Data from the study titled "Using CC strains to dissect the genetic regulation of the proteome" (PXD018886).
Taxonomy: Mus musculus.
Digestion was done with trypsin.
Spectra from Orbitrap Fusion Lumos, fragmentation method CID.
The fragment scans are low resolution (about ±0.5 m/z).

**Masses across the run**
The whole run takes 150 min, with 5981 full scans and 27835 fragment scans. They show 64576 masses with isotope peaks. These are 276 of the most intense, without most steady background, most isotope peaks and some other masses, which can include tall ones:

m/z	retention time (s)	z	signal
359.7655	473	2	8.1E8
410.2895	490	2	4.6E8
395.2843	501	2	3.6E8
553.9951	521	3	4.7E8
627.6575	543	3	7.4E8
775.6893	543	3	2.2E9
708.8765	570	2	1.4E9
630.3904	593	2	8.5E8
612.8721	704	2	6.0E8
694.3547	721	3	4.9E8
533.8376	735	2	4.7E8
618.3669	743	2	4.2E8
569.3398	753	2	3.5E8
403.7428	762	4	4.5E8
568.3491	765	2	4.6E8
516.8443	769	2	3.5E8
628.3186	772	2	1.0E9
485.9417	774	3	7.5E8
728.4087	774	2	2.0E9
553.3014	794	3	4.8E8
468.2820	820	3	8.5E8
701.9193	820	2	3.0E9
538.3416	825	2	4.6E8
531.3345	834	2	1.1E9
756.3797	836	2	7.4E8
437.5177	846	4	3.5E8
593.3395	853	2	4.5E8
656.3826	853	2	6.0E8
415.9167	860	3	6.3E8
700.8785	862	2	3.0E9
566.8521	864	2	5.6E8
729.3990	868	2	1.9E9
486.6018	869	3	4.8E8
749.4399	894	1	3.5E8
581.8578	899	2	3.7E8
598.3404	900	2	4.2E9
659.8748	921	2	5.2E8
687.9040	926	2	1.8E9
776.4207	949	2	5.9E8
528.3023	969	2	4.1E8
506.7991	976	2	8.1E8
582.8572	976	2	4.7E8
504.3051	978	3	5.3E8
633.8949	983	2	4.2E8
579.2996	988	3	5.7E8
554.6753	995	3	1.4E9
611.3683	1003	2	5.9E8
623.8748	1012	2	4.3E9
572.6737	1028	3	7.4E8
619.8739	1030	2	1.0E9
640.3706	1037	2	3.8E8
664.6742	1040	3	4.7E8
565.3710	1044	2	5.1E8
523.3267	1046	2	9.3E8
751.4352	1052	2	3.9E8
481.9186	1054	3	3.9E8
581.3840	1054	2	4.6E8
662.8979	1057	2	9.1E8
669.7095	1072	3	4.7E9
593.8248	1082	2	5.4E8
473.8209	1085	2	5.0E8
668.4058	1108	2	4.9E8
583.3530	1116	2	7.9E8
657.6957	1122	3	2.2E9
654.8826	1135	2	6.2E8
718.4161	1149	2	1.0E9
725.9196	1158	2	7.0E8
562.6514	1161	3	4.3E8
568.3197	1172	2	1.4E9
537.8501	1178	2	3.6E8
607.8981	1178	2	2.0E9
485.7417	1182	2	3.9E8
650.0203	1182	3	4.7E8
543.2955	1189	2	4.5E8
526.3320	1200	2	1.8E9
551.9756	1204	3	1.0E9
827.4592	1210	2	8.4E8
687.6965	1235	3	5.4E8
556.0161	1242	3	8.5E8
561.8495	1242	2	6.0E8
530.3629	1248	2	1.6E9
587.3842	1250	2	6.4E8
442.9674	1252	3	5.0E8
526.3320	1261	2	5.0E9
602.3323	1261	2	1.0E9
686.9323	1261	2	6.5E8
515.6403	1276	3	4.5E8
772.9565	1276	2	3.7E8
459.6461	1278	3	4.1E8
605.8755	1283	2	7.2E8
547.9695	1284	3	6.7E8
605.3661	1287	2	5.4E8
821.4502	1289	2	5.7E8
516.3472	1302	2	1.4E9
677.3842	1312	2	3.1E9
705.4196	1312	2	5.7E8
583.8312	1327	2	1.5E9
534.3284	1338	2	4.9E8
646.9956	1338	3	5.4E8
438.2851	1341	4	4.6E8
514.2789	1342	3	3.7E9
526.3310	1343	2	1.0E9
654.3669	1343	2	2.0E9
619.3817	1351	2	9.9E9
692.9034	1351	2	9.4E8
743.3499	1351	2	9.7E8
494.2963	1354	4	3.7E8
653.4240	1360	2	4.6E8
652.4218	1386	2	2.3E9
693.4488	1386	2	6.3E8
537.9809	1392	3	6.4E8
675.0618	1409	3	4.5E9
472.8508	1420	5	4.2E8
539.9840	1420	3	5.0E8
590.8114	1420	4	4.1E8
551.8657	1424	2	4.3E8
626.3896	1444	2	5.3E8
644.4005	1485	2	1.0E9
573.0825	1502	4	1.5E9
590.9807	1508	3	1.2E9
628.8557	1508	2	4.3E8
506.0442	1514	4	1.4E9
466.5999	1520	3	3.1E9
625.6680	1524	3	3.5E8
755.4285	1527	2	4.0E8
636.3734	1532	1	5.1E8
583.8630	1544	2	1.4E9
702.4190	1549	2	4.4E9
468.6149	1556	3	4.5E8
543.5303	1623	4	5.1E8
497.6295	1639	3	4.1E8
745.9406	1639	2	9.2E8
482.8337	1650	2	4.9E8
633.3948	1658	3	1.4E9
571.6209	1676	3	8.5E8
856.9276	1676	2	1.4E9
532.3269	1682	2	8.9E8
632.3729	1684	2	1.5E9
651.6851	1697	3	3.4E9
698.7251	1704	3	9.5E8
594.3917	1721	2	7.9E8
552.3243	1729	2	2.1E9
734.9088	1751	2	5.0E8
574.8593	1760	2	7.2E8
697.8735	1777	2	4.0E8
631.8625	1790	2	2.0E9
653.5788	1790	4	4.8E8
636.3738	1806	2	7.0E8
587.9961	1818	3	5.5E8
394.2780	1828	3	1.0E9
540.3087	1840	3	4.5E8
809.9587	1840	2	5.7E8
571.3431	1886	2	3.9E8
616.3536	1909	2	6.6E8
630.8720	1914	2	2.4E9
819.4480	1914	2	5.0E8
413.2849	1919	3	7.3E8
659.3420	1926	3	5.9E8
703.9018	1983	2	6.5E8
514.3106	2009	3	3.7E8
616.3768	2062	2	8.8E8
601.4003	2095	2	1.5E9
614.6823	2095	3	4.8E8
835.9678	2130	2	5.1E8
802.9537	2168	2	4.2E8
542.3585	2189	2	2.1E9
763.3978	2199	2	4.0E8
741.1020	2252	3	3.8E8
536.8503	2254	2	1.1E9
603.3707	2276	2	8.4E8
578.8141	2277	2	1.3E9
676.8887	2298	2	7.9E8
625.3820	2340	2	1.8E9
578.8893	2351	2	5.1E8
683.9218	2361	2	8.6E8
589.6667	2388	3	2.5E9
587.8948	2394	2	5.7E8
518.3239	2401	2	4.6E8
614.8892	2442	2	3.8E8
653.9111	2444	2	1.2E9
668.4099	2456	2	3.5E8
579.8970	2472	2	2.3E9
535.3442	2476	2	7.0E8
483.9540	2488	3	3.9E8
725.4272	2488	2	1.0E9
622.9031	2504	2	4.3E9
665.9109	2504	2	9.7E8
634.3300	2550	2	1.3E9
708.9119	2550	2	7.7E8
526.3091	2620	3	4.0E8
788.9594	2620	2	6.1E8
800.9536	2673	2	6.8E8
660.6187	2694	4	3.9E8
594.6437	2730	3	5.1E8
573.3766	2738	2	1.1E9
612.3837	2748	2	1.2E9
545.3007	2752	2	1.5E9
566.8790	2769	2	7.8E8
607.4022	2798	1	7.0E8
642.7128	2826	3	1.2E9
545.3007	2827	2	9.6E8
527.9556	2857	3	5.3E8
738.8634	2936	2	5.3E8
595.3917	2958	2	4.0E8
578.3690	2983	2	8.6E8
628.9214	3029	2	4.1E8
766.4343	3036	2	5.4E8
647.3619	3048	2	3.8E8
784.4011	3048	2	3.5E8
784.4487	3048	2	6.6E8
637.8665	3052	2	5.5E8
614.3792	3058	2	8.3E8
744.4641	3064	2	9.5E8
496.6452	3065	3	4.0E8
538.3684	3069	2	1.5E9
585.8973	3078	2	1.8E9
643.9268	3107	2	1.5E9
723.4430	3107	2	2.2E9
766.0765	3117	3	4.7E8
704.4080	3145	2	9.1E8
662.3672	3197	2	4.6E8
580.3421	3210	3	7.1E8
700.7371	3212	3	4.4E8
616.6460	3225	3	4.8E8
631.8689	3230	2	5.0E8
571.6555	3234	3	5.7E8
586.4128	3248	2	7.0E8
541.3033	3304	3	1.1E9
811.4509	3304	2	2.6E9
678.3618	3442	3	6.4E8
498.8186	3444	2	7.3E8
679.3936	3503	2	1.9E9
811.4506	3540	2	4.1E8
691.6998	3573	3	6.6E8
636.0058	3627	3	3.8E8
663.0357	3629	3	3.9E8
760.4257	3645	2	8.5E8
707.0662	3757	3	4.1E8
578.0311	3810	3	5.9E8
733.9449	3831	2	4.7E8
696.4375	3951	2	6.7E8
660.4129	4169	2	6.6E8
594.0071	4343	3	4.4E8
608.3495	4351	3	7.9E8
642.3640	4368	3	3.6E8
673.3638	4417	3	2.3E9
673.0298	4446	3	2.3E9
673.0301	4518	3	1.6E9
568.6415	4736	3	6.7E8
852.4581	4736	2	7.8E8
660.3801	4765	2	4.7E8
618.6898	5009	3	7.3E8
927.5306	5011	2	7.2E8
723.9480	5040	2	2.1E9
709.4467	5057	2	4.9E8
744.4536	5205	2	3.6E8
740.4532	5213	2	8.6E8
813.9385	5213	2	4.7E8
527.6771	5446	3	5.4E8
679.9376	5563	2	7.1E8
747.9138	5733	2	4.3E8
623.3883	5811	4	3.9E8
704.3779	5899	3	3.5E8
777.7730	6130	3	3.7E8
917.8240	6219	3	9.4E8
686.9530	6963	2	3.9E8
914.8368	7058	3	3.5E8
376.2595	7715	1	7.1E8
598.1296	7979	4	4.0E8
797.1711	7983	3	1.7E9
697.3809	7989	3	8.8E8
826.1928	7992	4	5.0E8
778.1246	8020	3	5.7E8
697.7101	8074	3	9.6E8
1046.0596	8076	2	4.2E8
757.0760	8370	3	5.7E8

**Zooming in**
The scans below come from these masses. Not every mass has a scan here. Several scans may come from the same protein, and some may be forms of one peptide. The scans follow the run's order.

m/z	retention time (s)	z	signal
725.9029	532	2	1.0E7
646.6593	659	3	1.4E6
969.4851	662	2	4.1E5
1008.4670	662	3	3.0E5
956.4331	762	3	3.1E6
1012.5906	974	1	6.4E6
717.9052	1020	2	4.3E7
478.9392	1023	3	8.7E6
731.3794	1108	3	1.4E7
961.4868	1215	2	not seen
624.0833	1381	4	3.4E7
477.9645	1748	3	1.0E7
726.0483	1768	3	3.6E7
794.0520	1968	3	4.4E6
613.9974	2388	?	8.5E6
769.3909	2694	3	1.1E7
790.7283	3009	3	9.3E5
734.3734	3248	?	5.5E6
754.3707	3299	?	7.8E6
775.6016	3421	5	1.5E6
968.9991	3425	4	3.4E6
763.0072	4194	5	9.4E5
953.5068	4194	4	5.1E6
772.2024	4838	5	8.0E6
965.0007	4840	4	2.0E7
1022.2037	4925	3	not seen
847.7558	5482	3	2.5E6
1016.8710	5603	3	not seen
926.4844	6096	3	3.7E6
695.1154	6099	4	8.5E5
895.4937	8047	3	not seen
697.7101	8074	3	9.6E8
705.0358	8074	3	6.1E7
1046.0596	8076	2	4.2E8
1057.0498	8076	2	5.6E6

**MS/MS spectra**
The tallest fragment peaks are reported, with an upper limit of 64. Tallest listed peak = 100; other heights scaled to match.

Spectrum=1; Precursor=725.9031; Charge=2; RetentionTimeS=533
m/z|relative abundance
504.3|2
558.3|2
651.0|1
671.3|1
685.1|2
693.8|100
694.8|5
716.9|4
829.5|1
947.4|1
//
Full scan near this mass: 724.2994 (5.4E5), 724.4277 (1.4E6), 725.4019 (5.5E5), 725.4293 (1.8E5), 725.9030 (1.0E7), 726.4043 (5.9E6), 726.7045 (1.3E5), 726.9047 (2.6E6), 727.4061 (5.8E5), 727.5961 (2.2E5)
Possible peptides: {"[TMT6plex]-GAAELM[Oxidation]Q[Deamidated]QK[TMT6plex]": "medium, 80%", "anything else": "very low, 20%"}
Explained peaks: 716.9 [precursor-H2O 2+]; 558.3 [b4]; 504.3 [y2]; 671.3 [b5]; 947.4 [b7]

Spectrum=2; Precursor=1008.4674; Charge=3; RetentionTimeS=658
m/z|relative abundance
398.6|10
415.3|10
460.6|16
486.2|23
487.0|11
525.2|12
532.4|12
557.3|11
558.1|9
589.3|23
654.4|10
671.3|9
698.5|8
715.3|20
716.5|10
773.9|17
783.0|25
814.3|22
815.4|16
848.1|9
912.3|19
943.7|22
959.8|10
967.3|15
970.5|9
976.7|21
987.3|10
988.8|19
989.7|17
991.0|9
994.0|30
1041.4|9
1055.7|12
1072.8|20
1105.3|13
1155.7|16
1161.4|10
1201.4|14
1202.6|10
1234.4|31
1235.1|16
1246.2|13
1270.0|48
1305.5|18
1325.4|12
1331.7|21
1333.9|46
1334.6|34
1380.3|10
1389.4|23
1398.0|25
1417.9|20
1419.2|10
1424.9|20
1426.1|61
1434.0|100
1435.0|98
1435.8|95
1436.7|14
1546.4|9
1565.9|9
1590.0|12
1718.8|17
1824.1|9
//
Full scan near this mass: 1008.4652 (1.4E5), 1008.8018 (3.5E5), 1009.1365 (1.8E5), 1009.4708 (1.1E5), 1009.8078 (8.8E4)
Possible peptides: {"[TMT6plex]-QGAAGTVEEEEEEEEEEEEEK[TMT6plex]R": "high, 99%"}
Explained peaks: 1435.8 [y9]; 1270.0 [y19 2+]; 1333.9 [y21 2+]; 1234.4 [y18 2+]; 783.0 [y10 2+]; 486.2 [b3]; 943.7 [b8]; 976.7 [y13 2+]; 715.3 [b6]; 912.3 [y12 2+]; 988.8 [b16 2+]; 1305.5 [y20 2+]; 1436.7 [y9 iso1]; 1201.4 [b10]; 532.4 [y2]; 557.3 [b4]; 716.5 [b6 iso1]; 1202.6 [b10 iso1]; 415.3 [b2]; 1041.4 [y14 2+]; 698.5 [b6-NH3]

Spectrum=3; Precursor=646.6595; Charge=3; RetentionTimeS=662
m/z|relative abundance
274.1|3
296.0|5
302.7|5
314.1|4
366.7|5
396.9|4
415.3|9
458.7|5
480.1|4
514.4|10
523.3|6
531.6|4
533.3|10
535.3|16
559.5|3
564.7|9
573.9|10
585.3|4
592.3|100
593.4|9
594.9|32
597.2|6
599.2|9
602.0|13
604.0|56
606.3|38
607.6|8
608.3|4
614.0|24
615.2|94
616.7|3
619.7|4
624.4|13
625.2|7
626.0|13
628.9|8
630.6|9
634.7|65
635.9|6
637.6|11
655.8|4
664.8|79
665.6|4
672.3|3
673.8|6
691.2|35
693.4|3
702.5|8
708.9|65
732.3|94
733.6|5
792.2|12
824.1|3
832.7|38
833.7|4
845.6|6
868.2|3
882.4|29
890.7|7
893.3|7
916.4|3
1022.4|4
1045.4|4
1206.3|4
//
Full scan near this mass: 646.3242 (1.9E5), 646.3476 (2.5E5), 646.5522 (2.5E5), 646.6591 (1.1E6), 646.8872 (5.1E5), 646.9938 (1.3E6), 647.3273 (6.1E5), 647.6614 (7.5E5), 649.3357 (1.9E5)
Possible peptides: {"[TMT6plex]-MTAAQPSETTVGNM[Oxidation]VR": "high, 99%"}
Explained peaks: 592.3 [y5]; 615.2 [b10-H2O 2+]; 732.3 [b5]; 664.8 [b11-H2O 2+]; 604.0 [y11 2+]; 832.7 [b14 2+]; 691.2 [y6]; 594.9 [y11-H2O 2+]; 882.4 [b15 2+]; 535.3 [y4]; 624.4 [b10 2+]; 792.2 [y7]; 514.4 [b8-H2O 2+]; 573.9 [b9 2+]; 533.3 [b3]; 415.3 [b6 2+]; 564.7 [b9-H2O 2+]; 593.4 [y5 iso1]; 702.5 [b12 2+]; 893.3 [y8]; 673.8 [b11 2+]; 523.3 [b8 2+]; 1045.4 [b8]; 1022.4 [y9]; 916.4 [b7]; 693.4 [b12-H2O 2+]; 274.1 [y2]

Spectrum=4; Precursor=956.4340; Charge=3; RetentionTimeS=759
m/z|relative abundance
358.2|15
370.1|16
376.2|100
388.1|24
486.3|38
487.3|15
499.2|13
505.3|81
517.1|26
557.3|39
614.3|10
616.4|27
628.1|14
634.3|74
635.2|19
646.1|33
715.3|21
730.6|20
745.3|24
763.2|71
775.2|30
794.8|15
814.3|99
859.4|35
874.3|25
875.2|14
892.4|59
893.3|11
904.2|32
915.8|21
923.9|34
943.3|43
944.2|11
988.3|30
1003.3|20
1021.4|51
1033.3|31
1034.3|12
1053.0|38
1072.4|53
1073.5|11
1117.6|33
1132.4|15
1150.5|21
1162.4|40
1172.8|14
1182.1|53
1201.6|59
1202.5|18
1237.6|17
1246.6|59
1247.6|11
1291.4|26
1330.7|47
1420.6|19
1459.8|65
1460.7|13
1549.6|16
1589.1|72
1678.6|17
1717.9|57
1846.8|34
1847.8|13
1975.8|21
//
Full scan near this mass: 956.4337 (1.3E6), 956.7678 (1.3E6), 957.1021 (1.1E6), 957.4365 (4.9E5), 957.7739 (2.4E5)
Relative to scan 2, the neutral mass is about 156.10 Da lighter. The peaks in common include scan 2's b3, b4, b6, b8, b10 and b16 2+. Moved by the same mass: scan 2's y2 to 376.2 (y1 here).
Possible peptides: {"[TMT6plex]-QGAAGTVEEEEEEEEEEEEEK[TMT6plex]": "high, 99%"}
Explained peaks: 376.2 [y1]; 814.3 [b7]; 505.3 [y2]; 634.3 [y3]; 763.2 [y4]; 1459.8 [b12]; 1246.6 [b20 2+]; 892.4 [y5]; 1201.6 [b10]; 1182.1 [b19 2+]; 1072.4 [b9]; 1021.4 [y6]; 1330.7 [b11]; 943.3 [b8]; 557.3 [b4]; 1053.0 [b17 2+]; 486.3 [b3]; 859.4 [b14 2+]; 1846.8 [b15]; 923.9 [b15 2+]; 1117.6 [b18 2+]; 988.3 [b16 2+]; 616.4 [y3-H2O]; 874.3 [y5-H2O]; 745.3 [y4-H2O]; 715.3 [b6]; 1150.5 [y7]; 1975.8 [b16]; 730.6 [b12 2+]; 635.2 [y3 iso1]; 1202.5 [b10 iso1]; 1237.6 [b20-H2O 2+]; 1132.4 [y7-H2O]; 794.8 [b13 2+]; 487.3 [b3 iso1]; 358.2 [b1]; 875.2 [y5-H2O iso1]; 1460.7 [b12 iso1]; 1847.8 [b15 iso1]; 893.3 [y5 iso1]; 944.2 [b8 iso1]; 1073.5 [b9 iso1]; 614.3 [b5]

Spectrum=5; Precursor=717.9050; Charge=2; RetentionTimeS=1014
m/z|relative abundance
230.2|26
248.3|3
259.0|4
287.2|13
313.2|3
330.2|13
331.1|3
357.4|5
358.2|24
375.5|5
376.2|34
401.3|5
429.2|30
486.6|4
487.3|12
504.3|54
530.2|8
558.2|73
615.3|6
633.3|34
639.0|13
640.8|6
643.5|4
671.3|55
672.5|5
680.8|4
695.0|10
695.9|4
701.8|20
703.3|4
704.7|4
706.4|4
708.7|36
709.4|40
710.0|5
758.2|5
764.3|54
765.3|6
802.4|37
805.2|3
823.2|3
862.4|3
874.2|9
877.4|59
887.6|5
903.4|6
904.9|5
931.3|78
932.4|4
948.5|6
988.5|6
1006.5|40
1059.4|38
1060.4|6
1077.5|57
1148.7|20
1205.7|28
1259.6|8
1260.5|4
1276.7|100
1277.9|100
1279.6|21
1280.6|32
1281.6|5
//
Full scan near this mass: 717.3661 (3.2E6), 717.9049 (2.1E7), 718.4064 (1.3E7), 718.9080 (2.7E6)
Possible peptides: {"[TMT6plex]-GAAELMQ[Deamidated]QK[TMT6plex]": "high, 99%"}
Explained peaks: 931.3 [b7]; 558.2 [b4]; 877.4 [y5]; 1077.5 [y7]; 671.3 [b5]; 764.3 [y4]; 504.3 [y2]; 1006.5 [y6]; 1059.4 [b8]; 802.4 [b6]; 708.7 [precursor-H2O 2+]; 376.2 [y1]; 633.3 [y3]; 429.2 [b3]; 358.2 [b2]; 1148.7 [y8]; 287.2 [b1]; 330.2 [a2]; 487.3 [y2-NH3]; 530.2 [a4 or y7-H2O 2+]; 988.5 [y6-H2O]; 615.3 [y3-H2O]; 903.4 [a7]; 765.3 [y4 iso1]; 401.3 [a3]; 259.0 [a1]; 932.4 [b7 iso1]

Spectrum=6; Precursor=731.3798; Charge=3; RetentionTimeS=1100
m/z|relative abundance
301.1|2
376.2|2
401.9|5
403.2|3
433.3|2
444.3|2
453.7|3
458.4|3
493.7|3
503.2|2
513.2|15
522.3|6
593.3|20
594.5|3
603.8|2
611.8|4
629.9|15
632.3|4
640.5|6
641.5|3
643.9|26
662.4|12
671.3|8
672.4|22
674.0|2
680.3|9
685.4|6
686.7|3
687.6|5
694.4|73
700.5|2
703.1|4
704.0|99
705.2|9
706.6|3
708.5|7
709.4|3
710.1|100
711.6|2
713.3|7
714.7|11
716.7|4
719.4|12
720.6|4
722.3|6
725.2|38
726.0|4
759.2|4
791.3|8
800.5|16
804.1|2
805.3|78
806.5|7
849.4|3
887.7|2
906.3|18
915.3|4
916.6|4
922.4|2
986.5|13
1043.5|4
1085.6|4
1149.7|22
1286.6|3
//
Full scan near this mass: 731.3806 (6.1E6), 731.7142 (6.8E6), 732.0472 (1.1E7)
Possible peptides: {"[TMT6plex]-LM[Oxidation]SQPLAYHTPDC[Carbamidomethyl]GK[TMT6plex]": "high, 98%"}
Explained peaks: 805.3 [y5]; 694.4 [b10 2+]; 725.2 [precursor-H2O 3+]; 643.9 [b9 2+]; 1149.7 [b8]; 593.3 [y3]; 906.3 [y6]; 800.5 [b12 2+]; 513.2 [y7-H2O 2+]; 986.5 [b7]; 705.2 [b4]; 708.5 [y4]; 522.3 [y7 2+]; 915.3 [b6]; 1043.5 [y7]; 493.7 [b7 2+]; 1286.6 [b9]; 709.4 [y4 iso1]; 376.2 [y1]; 433.3 [y2]; 603.8 [y8 2+]

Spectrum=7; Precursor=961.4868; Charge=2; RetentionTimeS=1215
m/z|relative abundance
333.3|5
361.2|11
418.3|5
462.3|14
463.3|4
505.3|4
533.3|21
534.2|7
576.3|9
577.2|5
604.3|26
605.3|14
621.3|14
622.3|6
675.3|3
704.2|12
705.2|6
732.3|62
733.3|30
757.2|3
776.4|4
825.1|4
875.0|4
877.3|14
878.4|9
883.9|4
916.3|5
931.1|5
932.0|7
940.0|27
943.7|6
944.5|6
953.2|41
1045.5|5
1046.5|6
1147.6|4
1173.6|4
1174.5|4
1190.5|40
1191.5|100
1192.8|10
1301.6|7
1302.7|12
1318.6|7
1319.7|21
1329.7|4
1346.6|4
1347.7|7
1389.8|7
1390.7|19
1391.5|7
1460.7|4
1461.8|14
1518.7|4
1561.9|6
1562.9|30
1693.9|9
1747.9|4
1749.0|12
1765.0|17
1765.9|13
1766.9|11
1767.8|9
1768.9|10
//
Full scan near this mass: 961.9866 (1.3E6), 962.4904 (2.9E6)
Compared with scan 3, this peptide measures about 16.00 Da lighter. The peaks in common include scan 3's b3, b5 and b8. Moved by the same mass: scan 3's y5 to 576.3, y6 to 675.3, y7 to 776.4, y8 to 877.3.
Possible peptides: {"[TMT6plex]-MTAAQPSETTVGNMVR": "high, 99%"}
Explained peaks: 732.3 [b5]; 1190.5 [y11]; 733.3 [b5 iso1]; 604.3 [b4]; 533.3 [b3]; 462.3 [b2]; 877.3 [y8]; 704.2 [a5]; 361.2 [b1]; 576.3 [y5]; 878.4 [y8 iso1]; 1389.8 [y13]; 534.2 [b3 iso1]; 1301.6 [y12-NH3]; 1561.9 [y15]; 1045.5 [b8]; 333.3 [a1]; 577.2 [y5 iso1]; 1460.7 [y14]; 1329.7 [b11-NH3]; 1747.9 [b15]; 1346.6 [b11]; 505.3 [a3]; 463.3 [b2 iso1]; 1173.6 [y11-NH3]; 776.4 [y7]; 675.3 [y6]

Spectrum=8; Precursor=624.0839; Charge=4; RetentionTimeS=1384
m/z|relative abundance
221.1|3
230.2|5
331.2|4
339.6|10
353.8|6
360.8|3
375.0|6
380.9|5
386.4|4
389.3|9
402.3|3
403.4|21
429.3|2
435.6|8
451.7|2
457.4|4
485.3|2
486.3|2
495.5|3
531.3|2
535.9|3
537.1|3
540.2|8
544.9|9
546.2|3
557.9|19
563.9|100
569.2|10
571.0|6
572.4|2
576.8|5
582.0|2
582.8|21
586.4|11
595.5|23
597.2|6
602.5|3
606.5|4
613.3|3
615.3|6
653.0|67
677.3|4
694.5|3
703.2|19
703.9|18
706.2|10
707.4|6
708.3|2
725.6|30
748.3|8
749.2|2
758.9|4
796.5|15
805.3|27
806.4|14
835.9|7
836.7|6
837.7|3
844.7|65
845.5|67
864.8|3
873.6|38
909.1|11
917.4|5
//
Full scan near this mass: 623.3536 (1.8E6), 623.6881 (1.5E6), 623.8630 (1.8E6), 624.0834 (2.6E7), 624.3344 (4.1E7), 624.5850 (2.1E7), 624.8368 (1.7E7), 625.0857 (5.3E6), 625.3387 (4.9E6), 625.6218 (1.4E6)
Possible peptides: {"GYVK[TMT6plex]AGPWTPEAAVEHPEAVR": "high, 99%"}
Explained peaks: 563.9 [y15 3+]; 653.0 [y12 2+]; 844.7 [y15 2+]; 873.6 [y16 2+]; 725.6 [y18 3+]; 805.3 [b6]; 595.5 [b9 2+ or y11-H2O 2+]; 582.8 [y16 3+]; 403.4 [b6 2+ or y11 3+]; 703.2 [y13 2+]; 796.5 [y14 2+]; 806.4 [b6 iso1]; 909.1 [y17 2+]; 339.6 [b4 2+]; 544.9 [b8 2+]; 748.3 [b5]; 677.3 [b4]; 221.1 [b2]; 749.2 [b5 iso1]

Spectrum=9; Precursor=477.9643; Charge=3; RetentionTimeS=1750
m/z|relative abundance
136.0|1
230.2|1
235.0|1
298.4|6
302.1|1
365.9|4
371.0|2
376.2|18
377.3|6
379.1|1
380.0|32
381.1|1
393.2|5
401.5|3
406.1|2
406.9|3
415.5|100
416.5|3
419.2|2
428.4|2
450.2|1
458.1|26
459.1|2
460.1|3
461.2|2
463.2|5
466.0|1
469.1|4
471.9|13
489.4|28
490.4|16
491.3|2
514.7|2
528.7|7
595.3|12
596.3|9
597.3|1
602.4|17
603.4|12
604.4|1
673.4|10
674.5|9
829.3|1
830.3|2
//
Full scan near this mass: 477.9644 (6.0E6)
Possible peptides: {"[TMT6plex]-M[Oxidation]ILLILLDSR": "very low, 20%", "[TMT6plex]-M[Oxidation]IILILLDSR": "very low, 20%", "anything else": "low, 60%"}
Explained peaks for the first candidate: 415.5 [b5 2+ or y7 2+]; 490.4 [y4 or b2]; 471.9 [y8 2+ or b6 2+]; 603.4 [y5 or b3]

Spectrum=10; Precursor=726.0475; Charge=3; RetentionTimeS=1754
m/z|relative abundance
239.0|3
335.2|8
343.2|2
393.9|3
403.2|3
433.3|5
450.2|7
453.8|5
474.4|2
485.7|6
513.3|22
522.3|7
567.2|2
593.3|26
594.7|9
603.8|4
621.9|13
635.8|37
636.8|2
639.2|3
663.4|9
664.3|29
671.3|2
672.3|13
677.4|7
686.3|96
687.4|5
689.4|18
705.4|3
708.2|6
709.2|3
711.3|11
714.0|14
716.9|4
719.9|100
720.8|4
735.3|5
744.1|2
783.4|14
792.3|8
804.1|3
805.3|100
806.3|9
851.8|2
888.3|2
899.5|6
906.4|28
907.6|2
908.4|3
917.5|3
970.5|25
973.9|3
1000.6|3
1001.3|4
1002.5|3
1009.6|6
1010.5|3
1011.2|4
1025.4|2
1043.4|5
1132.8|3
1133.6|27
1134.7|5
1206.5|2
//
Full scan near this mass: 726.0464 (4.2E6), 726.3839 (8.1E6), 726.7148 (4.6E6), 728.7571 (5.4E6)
Compared with scan 6, this peptide measures about 16.00 Da lighter. The peaks in common include that scan's y2, y3, y4, y5, y6, y7, y7 2+ and y8 2+. Shifted by that mass, divided by the ion's charge: scan 6's b4 to 689.4, b6 to 899.5, b7 to 970.5, b7 2+ to 485.7, b8 to 1133.6.
Possible peptides: {"[TMT6plex]-LMSQPLAYHTPDC[Carbamidomethyl]GK[TMT6plex]": "high, 99%"}
Explained peaks: 719.9 [precursor-H2O 3+]; 805.3 [y5]; 686.3 [b10 2+]; 635.8 [b9 2+]; 906.4 [y6]; 1133.6 [b8]; 593.3 [y3]; 970.5 [b7]; 513.3 [y7-H2O 2+]; 689.4 [b4]; 783.4 [b12-H2O 2+]; 672.3 [b4-NH3]; 806.3 [y5 iso1]; 594.7 [y8-H2O 2+]; 792.3 [b12 2+]; 522.3 [y7 2+]; 899.5 [b6]; 485.7 [b7 2+]; 708.2 [y4]; 453.8 [y6 2+]; 1043.4 [y7]; 433.3 [y2]; 1134.7 [b8 iso1]; 603.8 [y8 2+]; 908.4 [y14-H2O 2+]; 917.5 [y14 2+]; 709.2 [y4 iso1]; 639.2 [y9 2+]; 343.2 [b1]; 851.8 [y13 2+]; 474.4 [b2]; 907.6 [y6 iso1]; 1206.5 [y8]

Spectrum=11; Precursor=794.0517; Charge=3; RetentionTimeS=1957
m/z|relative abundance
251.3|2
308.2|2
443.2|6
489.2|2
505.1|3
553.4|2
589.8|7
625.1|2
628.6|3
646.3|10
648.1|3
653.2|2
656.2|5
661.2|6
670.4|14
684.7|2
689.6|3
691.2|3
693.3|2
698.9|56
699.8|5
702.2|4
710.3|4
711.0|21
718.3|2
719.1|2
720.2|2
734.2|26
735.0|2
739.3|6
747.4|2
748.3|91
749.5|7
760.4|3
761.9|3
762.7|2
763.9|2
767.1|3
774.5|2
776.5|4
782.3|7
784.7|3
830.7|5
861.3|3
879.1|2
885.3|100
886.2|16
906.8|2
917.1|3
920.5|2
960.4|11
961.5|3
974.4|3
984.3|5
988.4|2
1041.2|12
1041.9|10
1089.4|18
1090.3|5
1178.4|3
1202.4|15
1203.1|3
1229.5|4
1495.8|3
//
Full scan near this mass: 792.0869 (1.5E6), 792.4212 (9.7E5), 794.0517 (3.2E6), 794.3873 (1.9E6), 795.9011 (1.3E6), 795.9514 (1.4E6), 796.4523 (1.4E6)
Possible peptides: {"[TMT6plex]-MC[Carbamidomethyl]IGPEGDLHGVPPGEC[Carbamidomethyl]AVR": "fairly high, 90%"}
Explained peaks: 885.3 [y8]; 748.3 [b12 2+]; 698.9 [b11 2+]; 1089.4 [b8]; 886.2 [y8 iso1]; 1202.4 [b9]; 670.4 [b10 2+]; 1041.2 [y10]; 646.3 [y12 2+]; 589.8 [y11 2+]; 739.3 [b12-H2O 2+]; 443.2 [y8 2+]; 661.2 [b10-H2O 2+]; 1090.3 [b8 iso1]; 984.3 [y9]; 1178.4 [y11]; 974.4 [b7]; 505.1 [y4]; 917.1 [b6]

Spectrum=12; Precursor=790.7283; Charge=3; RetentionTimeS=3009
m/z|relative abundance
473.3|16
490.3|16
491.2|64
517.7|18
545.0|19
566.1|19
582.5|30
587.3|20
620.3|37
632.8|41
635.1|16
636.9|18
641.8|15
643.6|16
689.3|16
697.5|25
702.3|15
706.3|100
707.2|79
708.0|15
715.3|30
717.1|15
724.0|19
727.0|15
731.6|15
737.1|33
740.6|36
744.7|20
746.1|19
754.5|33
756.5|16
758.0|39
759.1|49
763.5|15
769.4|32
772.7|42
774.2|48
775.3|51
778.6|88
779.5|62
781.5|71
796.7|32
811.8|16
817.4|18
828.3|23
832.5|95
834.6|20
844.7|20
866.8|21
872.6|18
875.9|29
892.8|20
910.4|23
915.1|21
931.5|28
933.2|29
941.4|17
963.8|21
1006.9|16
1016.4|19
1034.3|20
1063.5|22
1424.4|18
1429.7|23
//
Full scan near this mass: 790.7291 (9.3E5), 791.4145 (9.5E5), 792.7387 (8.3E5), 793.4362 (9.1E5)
Possible peptides: {"[TMT6plex]-AGSNVM[Oxidation]QTFTFYASEDK[TMT6plex]": "high, 99%"}
Explained peaks: 706.3 [b11-H2O 2+]; 832.5 [b13 2+]; 778.6 [y5]; 491.2 [y2]; 632.8 [b10-H2O 2+]; 620.3 [y3]; 796.7 [b12 2+]; 715.3 [b11 2+]; 875.9 [b14 2+]; 931.5 [b15-H2O 2+]; 1429.7 [b11]; 963.8 [y14 2+]; 1034.3 [b8]; 1016.4 [b8-H2O]; 545.0 [y7 2+]; 517.7 [b8 2+]; 941.4 [y6]; 1006.9 [y15 2+]; 689.3 [y4-H2O]; 473.3 [y2-H2O]; 641.8 [b10 2+]

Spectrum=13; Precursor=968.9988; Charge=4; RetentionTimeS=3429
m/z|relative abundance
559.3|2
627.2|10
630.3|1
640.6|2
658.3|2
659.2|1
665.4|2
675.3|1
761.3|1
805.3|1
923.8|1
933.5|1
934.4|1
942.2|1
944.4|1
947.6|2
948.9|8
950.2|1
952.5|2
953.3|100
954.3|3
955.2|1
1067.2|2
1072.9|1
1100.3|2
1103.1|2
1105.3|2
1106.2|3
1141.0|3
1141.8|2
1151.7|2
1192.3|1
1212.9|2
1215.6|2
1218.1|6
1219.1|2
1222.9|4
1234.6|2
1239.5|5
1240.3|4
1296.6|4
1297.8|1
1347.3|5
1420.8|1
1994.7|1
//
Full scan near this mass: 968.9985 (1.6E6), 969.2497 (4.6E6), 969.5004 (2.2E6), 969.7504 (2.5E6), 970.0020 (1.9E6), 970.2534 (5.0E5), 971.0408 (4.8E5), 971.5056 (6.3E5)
Possible peptides: {"[TMT6plex]-AGSNVM[Oxidation]QTFTFYASEDK[TMT6plex]LENRGNYVAEK[TMT6plex]": "high, 99%"}
Explained peaks: 627.2 [y12 3+]; 1296.6 [y18 2+]; 1222.9 [y17 2+]; 1141.0 [y16 2+]; 658.3 [b5]; 659.2 [b5 iso1]

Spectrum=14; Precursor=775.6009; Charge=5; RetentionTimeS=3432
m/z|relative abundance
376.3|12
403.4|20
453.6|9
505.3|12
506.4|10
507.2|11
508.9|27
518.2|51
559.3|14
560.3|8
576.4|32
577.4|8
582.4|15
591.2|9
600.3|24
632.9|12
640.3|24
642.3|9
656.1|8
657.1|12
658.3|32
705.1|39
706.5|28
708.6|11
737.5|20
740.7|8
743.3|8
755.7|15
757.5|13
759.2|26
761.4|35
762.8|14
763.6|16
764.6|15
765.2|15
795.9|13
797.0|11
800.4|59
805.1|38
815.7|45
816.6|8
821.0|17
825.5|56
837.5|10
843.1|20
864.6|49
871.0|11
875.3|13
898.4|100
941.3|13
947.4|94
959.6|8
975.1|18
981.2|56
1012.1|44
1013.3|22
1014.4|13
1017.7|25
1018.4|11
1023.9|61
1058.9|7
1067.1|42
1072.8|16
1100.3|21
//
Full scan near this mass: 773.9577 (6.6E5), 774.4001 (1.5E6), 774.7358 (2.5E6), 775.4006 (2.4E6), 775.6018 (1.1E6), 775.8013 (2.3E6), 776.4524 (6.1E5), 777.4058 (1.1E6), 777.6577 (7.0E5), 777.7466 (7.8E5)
Possible peptides: {"[TMT6plex]-AGSNVM[Oxidation]QTFTFYASEDK[TMT6plex]LENRGNYVAEK[TMT6plex] via the M+1 peak": "fairly high, 95%"}
Explained peaks: 898.4 [y19 3+]; 947.4 [y20 3+]; 1023.9 [y22 3+]; 981.2 [y21 3+]; 864.6 [y18 3+]; 815.7 [y17 3+]; 1067.1 [b24 3+]; 761.4 [y16 3+ or y11 2+]; 576.4 [y3]; 658.3 [b5]; 640.3 [b5-H2O or y9 2+]; 737.5 [y15 3+]; 559.3 [b4]; 376.3 [y1]; 505.3 [y2]; 708.6 [y14 3+]; 577.4 [y3 iso1]

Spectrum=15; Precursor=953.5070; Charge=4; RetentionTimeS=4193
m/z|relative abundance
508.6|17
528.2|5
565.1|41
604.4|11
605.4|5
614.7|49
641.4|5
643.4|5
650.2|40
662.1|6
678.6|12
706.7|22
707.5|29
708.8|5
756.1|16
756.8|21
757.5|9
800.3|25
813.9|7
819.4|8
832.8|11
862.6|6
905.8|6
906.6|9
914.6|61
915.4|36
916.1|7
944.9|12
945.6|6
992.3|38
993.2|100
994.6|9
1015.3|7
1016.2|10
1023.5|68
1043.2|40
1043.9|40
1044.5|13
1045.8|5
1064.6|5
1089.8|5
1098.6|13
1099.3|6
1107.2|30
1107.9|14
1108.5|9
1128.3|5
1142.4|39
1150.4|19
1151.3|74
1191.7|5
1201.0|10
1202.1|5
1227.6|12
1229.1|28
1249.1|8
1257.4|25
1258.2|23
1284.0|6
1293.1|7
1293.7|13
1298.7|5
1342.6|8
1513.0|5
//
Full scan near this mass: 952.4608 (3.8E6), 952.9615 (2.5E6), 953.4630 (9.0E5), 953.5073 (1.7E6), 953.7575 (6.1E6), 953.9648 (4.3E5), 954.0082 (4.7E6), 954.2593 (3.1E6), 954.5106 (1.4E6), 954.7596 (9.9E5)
Possible peptides: {"[TMT6plex]-QVADEGDALVAGGVSQTPSYLSC[Carbamidomethyl]K[TMT6plex]SEVEVK[TMT6plex]": "high, 99%"}
Explained peaks: 914.6 [b17 2+]; 1043.2 [y14 2+]; 1107.2 [y15 2+]; 1229.1 [y18 2+]; 1257.4 [y19 2+]; 800.3 [b15 2+]; 1150.4 [y16 2+]; 1227.6 [b10]; 678.6 [b12 2+]; 604.4 [y3]; 1342.6 [y21 2+]; 1293.1 [y20 2+]; 1015.3 [b8]; 605.4 [y3 iso1]; 643.4 [b4]; 528.2 [b3]; 1298.7 [b11]

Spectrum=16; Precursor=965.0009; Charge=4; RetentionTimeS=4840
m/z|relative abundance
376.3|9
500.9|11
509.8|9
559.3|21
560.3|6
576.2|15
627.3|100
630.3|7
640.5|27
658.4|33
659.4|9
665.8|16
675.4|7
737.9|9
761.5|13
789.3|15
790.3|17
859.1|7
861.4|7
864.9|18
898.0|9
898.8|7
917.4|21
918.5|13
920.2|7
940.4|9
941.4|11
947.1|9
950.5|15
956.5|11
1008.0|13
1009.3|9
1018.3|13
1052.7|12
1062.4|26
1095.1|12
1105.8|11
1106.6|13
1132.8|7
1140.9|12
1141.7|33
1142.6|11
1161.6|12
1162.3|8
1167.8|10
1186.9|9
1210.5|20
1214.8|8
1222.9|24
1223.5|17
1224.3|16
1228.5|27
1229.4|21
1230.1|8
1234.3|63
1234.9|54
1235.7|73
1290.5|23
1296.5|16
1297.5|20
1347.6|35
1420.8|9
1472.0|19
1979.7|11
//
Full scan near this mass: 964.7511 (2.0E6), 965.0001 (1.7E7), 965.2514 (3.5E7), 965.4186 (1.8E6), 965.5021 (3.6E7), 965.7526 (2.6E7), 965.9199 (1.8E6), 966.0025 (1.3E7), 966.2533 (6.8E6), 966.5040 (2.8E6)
Against scan 13, the neutral mass is about 15.99 Da lighter. Shared peaks include that scan's b5, y16 2+, y17 2+ and y18 2+.
Possible peptides: {"[TMT6plex]-AGSNVMQTFTFYASEDK[TMT6plex]LENRGNYVAEK[TMT6plex]": "high, 99%"}
Explained peaks: 658.4 [b5]; 640.5 [y9 2+ or b5-H2O]; 1062.4 [y14 2+]; 1222.9 [y17 2+]; 559.3 [b4]; 917.4 [b7]; 1296.5 [y18 2+]; 576.2 [y3]; 789.3 [b6]; 950.5 [b21 3+]; 1018.3 [b8]; 918.5 [b7 iso1]; 1140.9 [y16 2+]; 1105.8 [y15 2+]; 509.8 [b8 2+]; 1009.3 [y7]; 376.3 [y1]; 659.4 [b5 iso1]; 675.4 [y4]; 630.3 [a5]; 560.3 [b4 iso1]

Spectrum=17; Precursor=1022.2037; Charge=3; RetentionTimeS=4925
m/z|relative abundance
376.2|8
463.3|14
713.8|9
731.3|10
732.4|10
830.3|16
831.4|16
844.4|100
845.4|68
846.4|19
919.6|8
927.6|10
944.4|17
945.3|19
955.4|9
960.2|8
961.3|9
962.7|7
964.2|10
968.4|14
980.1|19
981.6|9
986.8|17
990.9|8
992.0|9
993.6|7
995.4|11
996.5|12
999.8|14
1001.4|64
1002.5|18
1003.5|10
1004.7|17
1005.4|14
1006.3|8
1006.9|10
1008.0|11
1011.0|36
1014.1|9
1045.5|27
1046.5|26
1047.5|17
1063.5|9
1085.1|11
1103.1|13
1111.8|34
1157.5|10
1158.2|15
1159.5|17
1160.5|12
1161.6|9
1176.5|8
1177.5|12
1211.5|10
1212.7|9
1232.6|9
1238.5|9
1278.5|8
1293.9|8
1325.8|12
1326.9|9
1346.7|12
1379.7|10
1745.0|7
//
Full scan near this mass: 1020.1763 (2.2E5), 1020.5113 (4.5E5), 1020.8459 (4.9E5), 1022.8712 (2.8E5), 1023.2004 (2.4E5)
Possible peptides: {"[TMT6plex]-TDTIAIPNGVITSSSGYITNGYM[Oxidation]SK[TMT6plex]": "fairly high, 90%"}
Explained peaks: 844.4 [b6]; 845.4 [b6 iso1]; 1001.4 [b18-H2O 2+]; 1011.0 [b18 2+]; 1045.5 [y7]; 944.4 [y6]; 830.3 [y5]; 1005.4 [y17 2+]; 463.3 [y2]; 996.5 [y17-H2O 2+]; 927.6 [y15 2+]; 731.3 [b5]; 1211.5 [b10]; 1212.7 [b10 iso1]; 713.8 [b12 2+]; 376.2 [y1]

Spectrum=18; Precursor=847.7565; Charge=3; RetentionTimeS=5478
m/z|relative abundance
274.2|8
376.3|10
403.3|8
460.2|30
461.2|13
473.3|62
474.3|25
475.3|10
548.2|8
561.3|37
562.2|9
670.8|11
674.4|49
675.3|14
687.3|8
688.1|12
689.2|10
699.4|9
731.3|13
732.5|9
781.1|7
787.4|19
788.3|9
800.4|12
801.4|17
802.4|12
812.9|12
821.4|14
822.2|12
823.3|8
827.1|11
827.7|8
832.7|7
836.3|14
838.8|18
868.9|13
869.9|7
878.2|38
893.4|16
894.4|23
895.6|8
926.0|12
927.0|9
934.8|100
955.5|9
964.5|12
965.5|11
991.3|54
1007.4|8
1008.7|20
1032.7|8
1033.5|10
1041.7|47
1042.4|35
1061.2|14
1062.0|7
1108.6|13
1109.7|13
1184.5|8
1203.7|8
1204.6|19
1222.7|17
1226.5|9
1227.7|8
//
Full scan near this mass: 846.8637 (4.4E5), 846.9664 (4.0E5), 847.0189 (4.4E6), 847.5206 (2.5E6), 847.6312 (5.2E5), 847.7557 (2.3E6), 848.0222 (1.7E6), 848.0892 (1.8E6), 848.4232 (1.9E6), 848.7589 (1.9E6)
Possible peptides: {"[TMT6plex]-QMQYLDSMNGEDLLLTGEVR": "fairly high, 90%"}
Explained peaks: 934.8 [b14 2+]; 991.3 [b15 2+]; 674.4 [y6]; 1041.7 [b16 2+]; 878.2 [b13 2+]; 561.3 [y5]; 460.2 [y4]; 787.4 [y7]; 893.4 [b5]; 821.4 [b12 2+]; 675.3 [y6 iso1]; 868.9 [b13-H2O 2+]; 1226.5 [b8]; 562.2 [y5 iso1]; 788.3 [y7 iso1]; 699.4 [b10 2+]; 403.3 [y3]; 274.2 [y2]; 1032.7 [b16-H2O 2+]; 548.2 [b7 2+]

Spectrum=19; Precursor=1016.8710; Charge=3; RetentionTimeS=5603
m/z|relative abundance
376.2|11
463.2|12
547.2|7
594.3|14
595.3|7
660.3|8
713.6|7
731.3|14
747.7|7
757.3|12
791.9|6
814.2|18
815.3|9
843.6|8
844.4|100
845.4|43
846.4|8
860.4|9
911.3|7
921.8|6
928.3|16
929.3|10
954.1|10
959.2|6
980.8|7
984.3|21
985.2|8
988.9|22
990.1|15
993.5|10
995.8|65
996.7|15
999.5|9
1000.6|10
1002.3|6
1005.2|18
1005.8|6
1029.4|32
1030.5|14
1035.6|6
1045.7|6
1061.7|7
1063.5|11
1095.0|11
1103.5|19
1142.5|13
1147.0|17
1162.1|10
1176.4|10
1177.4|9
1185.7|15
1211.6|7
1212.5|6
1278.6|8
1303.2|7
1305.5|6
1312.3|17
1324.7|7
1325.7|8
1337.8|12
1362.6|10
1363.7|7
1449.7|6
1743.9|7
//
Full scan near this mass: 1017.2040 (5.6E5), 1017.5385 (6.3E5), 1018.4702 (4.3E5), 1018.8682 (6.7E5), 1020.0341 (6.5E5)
Against scan 17, this peptide measures about 16.00 Da lighter. The peaks in common include scan 17's b5, b6, b10, b12 2+, y1 and y2. Moved by the same mass: scan 17's y6 to 928.3, y7 to 1029.4.
Possible peptides: {"[TMT6plex]-TDTIAIPNGVITSSSGYITNGYMSK[TMT6plex]": "high, 99%"}
Explained peaks: 844.4 [b6]; 845.4 [b6 iso1]; 1029.4 [y7]; 988.9 [y17-NH3 2+ or y17-H2O 2+]; 1103.5 [y19 2+]; 1147.0 [b21 2+]; 928.3 [y6]; 731.3 [b5]; 594.3 [y3]; 1030.5 [y7 iso1]; 1142.5 [y8]; 757.3 [y4]; 463.2 [y2]; 376.2 [y1]; 1362.6 [y10]; 929.3 [y6 iso1]; 954.1 [b17 2+]; 660.3 [b4]; 1324.7 [b11]; 1363.7 [y10 iso1]; 547.2 [b3]; 911.3 [y6-NH3]; 1743.9 [b16]; 1211.6 [b10]; 713.6 [b12 2+]; 595.3 [y3 iso1]; 1212.5 [b10 iso1]; 1305.5 [y9]; 1449.7 [y11]

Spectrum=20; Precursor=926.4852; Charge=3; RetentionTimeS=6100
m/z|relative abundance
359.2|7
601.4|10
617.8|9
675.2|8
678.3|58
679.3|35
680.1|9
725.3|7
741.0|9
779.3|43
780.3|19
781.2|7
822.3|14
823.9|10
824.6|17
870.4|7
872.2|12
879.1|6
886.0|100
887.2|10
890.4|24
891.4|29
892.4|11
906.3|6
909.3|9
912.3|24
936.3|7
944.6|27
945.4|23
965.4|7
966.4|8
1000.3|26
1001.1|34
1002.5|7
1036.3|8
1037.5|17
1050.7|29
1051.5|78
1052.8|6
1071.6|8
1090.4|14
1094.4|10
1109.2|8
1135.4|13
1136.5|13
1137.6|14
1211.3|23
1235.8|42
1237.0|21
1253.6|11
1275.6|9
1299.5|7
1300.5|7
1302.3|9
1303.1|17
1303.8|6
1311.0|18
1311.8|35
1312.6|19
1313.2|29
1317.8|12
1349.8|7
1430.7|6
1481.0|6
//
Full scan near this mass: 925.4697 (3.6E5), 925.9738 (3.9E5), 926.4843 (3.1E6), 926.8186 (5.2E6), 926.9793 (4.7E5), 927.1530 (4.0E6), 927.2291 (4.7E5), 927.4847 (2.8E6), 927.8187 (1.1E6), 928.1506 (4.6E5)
Possible peptides: {"[TMT6plex]-EFGTDWAVYMTK[TMT6plex]PDGTFVVR": "high, 99%"}
Explained peaks: 678.3 [y6]; 779.3 [b5]; 1050.7 [b14 2+]; 944.6 [b12 2+]; 1000.3 [y15 2+]; 890.4 [y8]; 780.3 [b5 iso1]; 822.3 [y12 2+]; 1136.5 [y18 2+]; 1135.4 [b8]; 1302.3 [b19 2+]; 1036.3 [b7]; 675.2 [y10 2+]; 965.4 [b6]; 359.2 [b1]

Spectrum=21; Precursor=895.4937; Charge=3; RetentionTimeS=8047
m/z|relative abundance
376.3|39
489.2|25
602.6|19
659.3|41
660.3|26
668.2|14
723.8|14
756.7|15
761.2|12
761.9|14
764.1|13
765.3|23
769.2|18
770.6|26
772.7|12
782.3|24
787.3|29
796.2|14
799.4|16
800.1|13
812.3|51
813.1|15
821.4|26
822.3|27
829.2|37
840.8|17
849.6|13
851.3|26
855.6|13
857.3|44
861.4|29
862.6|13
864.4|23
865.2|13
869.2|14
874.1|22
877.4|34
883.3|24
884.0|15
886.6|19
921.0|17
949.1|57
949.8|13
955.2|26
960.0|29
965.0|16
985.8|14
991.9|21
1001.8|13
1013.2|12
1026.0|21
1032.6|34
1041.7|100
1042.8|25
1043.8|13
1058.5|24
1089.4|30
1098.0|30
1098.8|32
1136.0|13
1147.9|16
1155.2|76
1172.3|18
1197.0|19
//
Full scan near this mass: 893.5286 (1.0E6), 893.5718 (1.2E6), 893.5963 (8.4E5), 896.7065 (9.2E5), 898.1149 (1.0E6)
Possible peptides: no peptide assigned

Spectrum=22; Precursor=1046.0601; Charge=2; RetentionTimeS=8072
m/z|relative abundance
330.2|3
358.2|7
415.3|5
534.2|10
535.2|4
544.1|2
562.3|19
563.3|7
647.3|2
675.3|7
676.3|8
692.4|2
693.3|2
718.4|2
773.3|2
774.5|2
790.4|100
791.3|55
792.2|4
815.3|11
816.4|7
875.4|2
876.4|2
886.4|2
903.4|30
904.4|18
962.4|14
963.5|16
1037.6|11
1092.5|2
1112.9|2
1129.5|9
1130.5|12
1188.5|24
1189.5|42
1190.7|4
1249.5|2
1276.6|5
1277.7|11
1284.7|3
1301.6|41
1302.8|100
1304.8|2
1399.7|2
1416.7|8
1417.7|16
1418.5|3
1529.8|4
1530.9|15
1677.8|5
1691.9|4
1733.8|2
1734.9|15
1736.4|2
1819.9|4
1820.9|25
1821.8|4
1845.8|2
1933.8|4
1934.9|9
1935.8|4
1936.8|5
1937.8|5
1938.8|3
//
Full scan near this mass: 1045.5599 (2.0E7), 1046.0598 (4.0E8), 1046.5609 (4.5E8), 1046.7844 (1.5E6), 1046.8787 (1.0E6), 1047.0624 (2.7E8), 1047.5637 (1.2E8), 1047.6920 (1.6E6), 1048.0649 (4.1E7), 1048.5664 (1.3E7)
Possible peptides: {"[TMT6plex]-QGFIDLPEFPFGLEPR": "high, 99%"}
Explained peaks: 790.4 [b5]; 791.3 [b5 iso1]; 1301.6 [y11]; 903.4 [b6]; 1188.5 [y10]; 562.3 [b3]; 904.4 [b6 iso1]; 962.4 [y8]; 815.3 [y7]; 534.2 [a3]; 1129.5 [b8]; 1416.7 [y12]; 563.3 [b3 iso1]; 675.3 [b4]; 358.2 [b1]; 1276.6 [b9]; 415.3 [b2]; 1819.9 [b14]; 1529.8 [y13]; 330.2 [a1]; 773.3 [b5-NH3]; 1733.8 [y15]; 875.4 [a6]; 544.1 [b3-H2O]; 1399.7 [y12-NH3]; 647.3 [a4]; 718.4 [y6]; 886.4 [b6-NH3]

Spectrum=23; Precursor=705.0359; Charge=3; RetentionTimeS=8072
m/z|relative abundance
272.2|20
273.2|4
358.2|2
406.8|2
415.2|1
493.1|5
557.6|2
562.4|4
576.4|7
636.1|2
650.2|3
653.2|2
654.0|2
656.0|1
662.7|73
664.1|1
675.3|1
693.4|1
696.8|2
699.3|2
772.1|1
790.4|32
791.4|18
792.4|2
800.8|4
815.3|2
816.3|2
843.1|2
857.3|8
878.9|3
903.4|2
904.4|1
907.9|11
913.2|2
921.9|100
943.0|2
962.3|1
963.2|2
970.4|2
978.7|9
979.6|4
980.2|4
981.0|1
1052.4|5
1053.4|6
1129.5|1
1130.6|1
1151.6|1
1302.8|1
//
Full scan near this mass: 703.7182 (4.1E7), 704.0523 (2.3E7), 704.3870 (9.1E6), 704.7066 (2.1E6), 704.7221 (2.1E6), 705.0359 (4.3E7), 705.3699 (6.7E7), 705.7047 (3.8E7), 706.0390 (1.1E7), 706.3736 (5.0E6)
Against scan 22, the neutral mass is about 21.98 Da heavier. Recurring here: that scan's b3, b5 and y7. Shifted by that mass: that scan's b8 to 1151.6.
Possible peptides: {"[TMT6plex]-QGFIDLPEFPFGLEPR with a sodium ion in place of a proton (+21.982 Da) (unlocalised)": "fairly high, 90%"}
Explained peaks: 921.9 [b14 2+]; 662.7 [y11 2+]; 790.4 [b5]; 272.2 [y2]; 791.4 [b5 iso1]; 576.4 [b8 2+]; 562.4 [b3]; 878.9 [y15 2+]; 699.3 [precursor-H2O 3+]; 815.3 [y7]; 1151.6 [b8]

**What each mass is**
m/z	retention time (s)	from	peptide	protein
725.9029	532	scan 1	[TMT6plex]-GAAELM[Oxidation]Q[Deamidated]QK[TMT6plex] (uncertain)	Bhmt, if the peptide is right
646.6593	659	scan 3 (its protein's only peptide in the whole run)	[TMT6plex]-MTAAQPSETTVGNM[Oxidation]VR	Eif2b2 (rests on one peptide)
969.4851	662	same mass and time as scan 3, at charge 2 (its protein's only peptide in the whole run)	[TMT6plex]-MTAAQPSETTVGNM[Oxidation]VR	Eif2b2 (rests on one peptide)
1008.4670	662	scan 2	[TMT6plex]-QGAAGTVEEEEEEEEEEEEEK[TMT6plex]R	Anks4b
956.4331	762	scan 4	[TMT6plex]-QGAAGTVEEEEEEEEEEEEEK[TMT6plex]	Anks4b
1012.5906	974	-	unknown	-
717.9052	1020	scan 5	[TMT6plex]-GAAELMQ[Deamidated]QK[TMT6plex]	Bhmt
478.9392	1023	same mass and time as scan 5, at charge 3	[TMT6plex]-GAAELMQ[Deamidated]QK[TMT6plex]	Bhmt
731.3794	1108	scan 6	[TMT6plex]-LM[Oxidation]SQPLAYHTPDC[Carbamidomethyl]GK[TMT6plex]	Bhmt
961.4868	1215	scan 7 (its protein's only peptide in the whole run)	[TMT6plex]-MTAAQPSETTVGNMVR	Eif2b2 (rests on one peptide)
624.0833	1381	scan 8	GYVK[TMT6plex]AGPWTPEAAVEHPEAVR	Bhmt
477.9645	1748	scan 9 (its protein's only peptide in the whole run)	[TMT6plex]-M[Oxidation]ILLILLDSR (only a guess)	Or5b121, if the peptide is right (rests on one peptide)
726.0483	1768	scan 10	[TMT6plex]-LMSQPLAYHTPDC[Carbamidomethyl]GK[TMT6plex]	Bhmt
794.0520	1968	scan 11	[TMT6plex]-MC[Carbamidomethyl]IGPEGDLHGVPPGEC[Carbamidomethyl]AVR	Bhmt
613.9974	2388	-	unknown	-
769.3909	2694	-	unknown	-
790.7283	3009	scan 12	[TMT6plex]-AGSNVM[Oxidation]QTFTFYASEDK[TMT6plex]	Bhmt
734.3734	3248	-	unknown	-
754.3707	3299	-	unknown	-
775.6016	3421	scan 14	[TMT6plex]-AGSNVM[Oxidation]QTFTFYASEDK[TMT6plex]LENRGNYVAEK[TMT6plex] via the M+1 peak	Bhmt
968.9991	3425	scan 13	[TMT6plex]-AGSNVM[Oxidation]QTFTFYASEDK[TMT6plex]LENRGNYVAEK[TMT6plex]	Bhmt
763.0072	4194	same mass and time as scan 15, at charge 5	[TMT6plex]-QVADEGDALVAGGVSQTPSYLSC[Carbamidomethyl]K[TMT6plex]SEVEVK[TMT6plex]	Bhmt
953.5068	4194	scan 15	[TMT6plex]-QVADEGDALVAGGVSQTPSYLSC[Carbamidomethyl]K[TMT6plex]SEVEVK[TMT6plex]	Bhmt
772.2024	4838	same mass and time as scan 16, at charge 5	[TMT6plex]-AGSNVMQTFTFYASEDK[TMT6plex]LENRGNYVAEK[TMT6plex]	Bhmt
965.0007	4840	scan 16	[TMT6plex]-AGSNVMQTFTFYASEDK[TMT6plex]LENRGNYVAEK[TMT6plex]	Bhmt
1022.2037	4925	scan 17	[TMT6plex]-TDTIAIPNGVITSSSGYITNGYM[Oxidation]SK[TMT6plex]	Nufip2
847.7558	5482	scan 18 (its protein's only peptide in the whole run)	[TMT6plex]-QMQYLDSMNGEDLLLTGEVR	Uqcc1 (rests on one peptide)
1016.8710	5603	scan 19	[TMT6plex]-TDTIAIPNGVITSSSGYITNGYMSK[TMT6plex]	Nufip2
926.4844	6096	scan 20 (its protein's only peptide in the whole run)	[TMT6plex]-EFGTDWAVYMTK[TMT6plex]PDGTFVVR	Cda (rests on one peptide)
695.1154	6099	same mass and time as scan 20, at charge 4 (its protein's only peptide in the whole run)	[TMT6plex]-EFGTDWAVYMTK[TMT6plex]PDGTFVVR	Cda (rests on one peptide)
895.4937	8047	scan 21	unknown	-
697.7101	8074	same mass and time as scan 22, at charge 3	[TMT6plex]-QGFIDLPEFPFGLEPR	Bhmt
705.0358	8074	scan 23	[TMT6plex]-QGFIDLPEFPFGLEPR, carrying a sodium ion in place of a proton (+21.982 Da) at an undetermined site	Bhmt
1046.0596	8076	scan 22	[TMT6plex]-QGFIDLPEFPFGLEPR	Bhmt
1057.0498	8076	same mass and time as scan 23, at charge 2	[TMT6plex]-QGFIDLPEFPFGLEPR with a sodium ion in place of a proton (+21.982 Da); the site is not settled	Bhmt

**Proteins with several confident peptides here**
- Scans 2 and 4: 2 peptides of Ankyrin repeat and SAM domain-containing protein 4B (Anks4b, Q8K3X6). These scans cover residues 305-326 of its 423 residues.
- Scans 5, 6, 8, 10, 11, 12, 13, 14, 15, 16, 22 and 23: 8 peptides of Betaine--homocysteine S-methyltransferase 1 (Bhmt, O35490). These scans cover residues 37-57, 66-93, 109-138, 185-204, 244-274 and 378-386 of its 407 residues. Scan 1 may belong here too.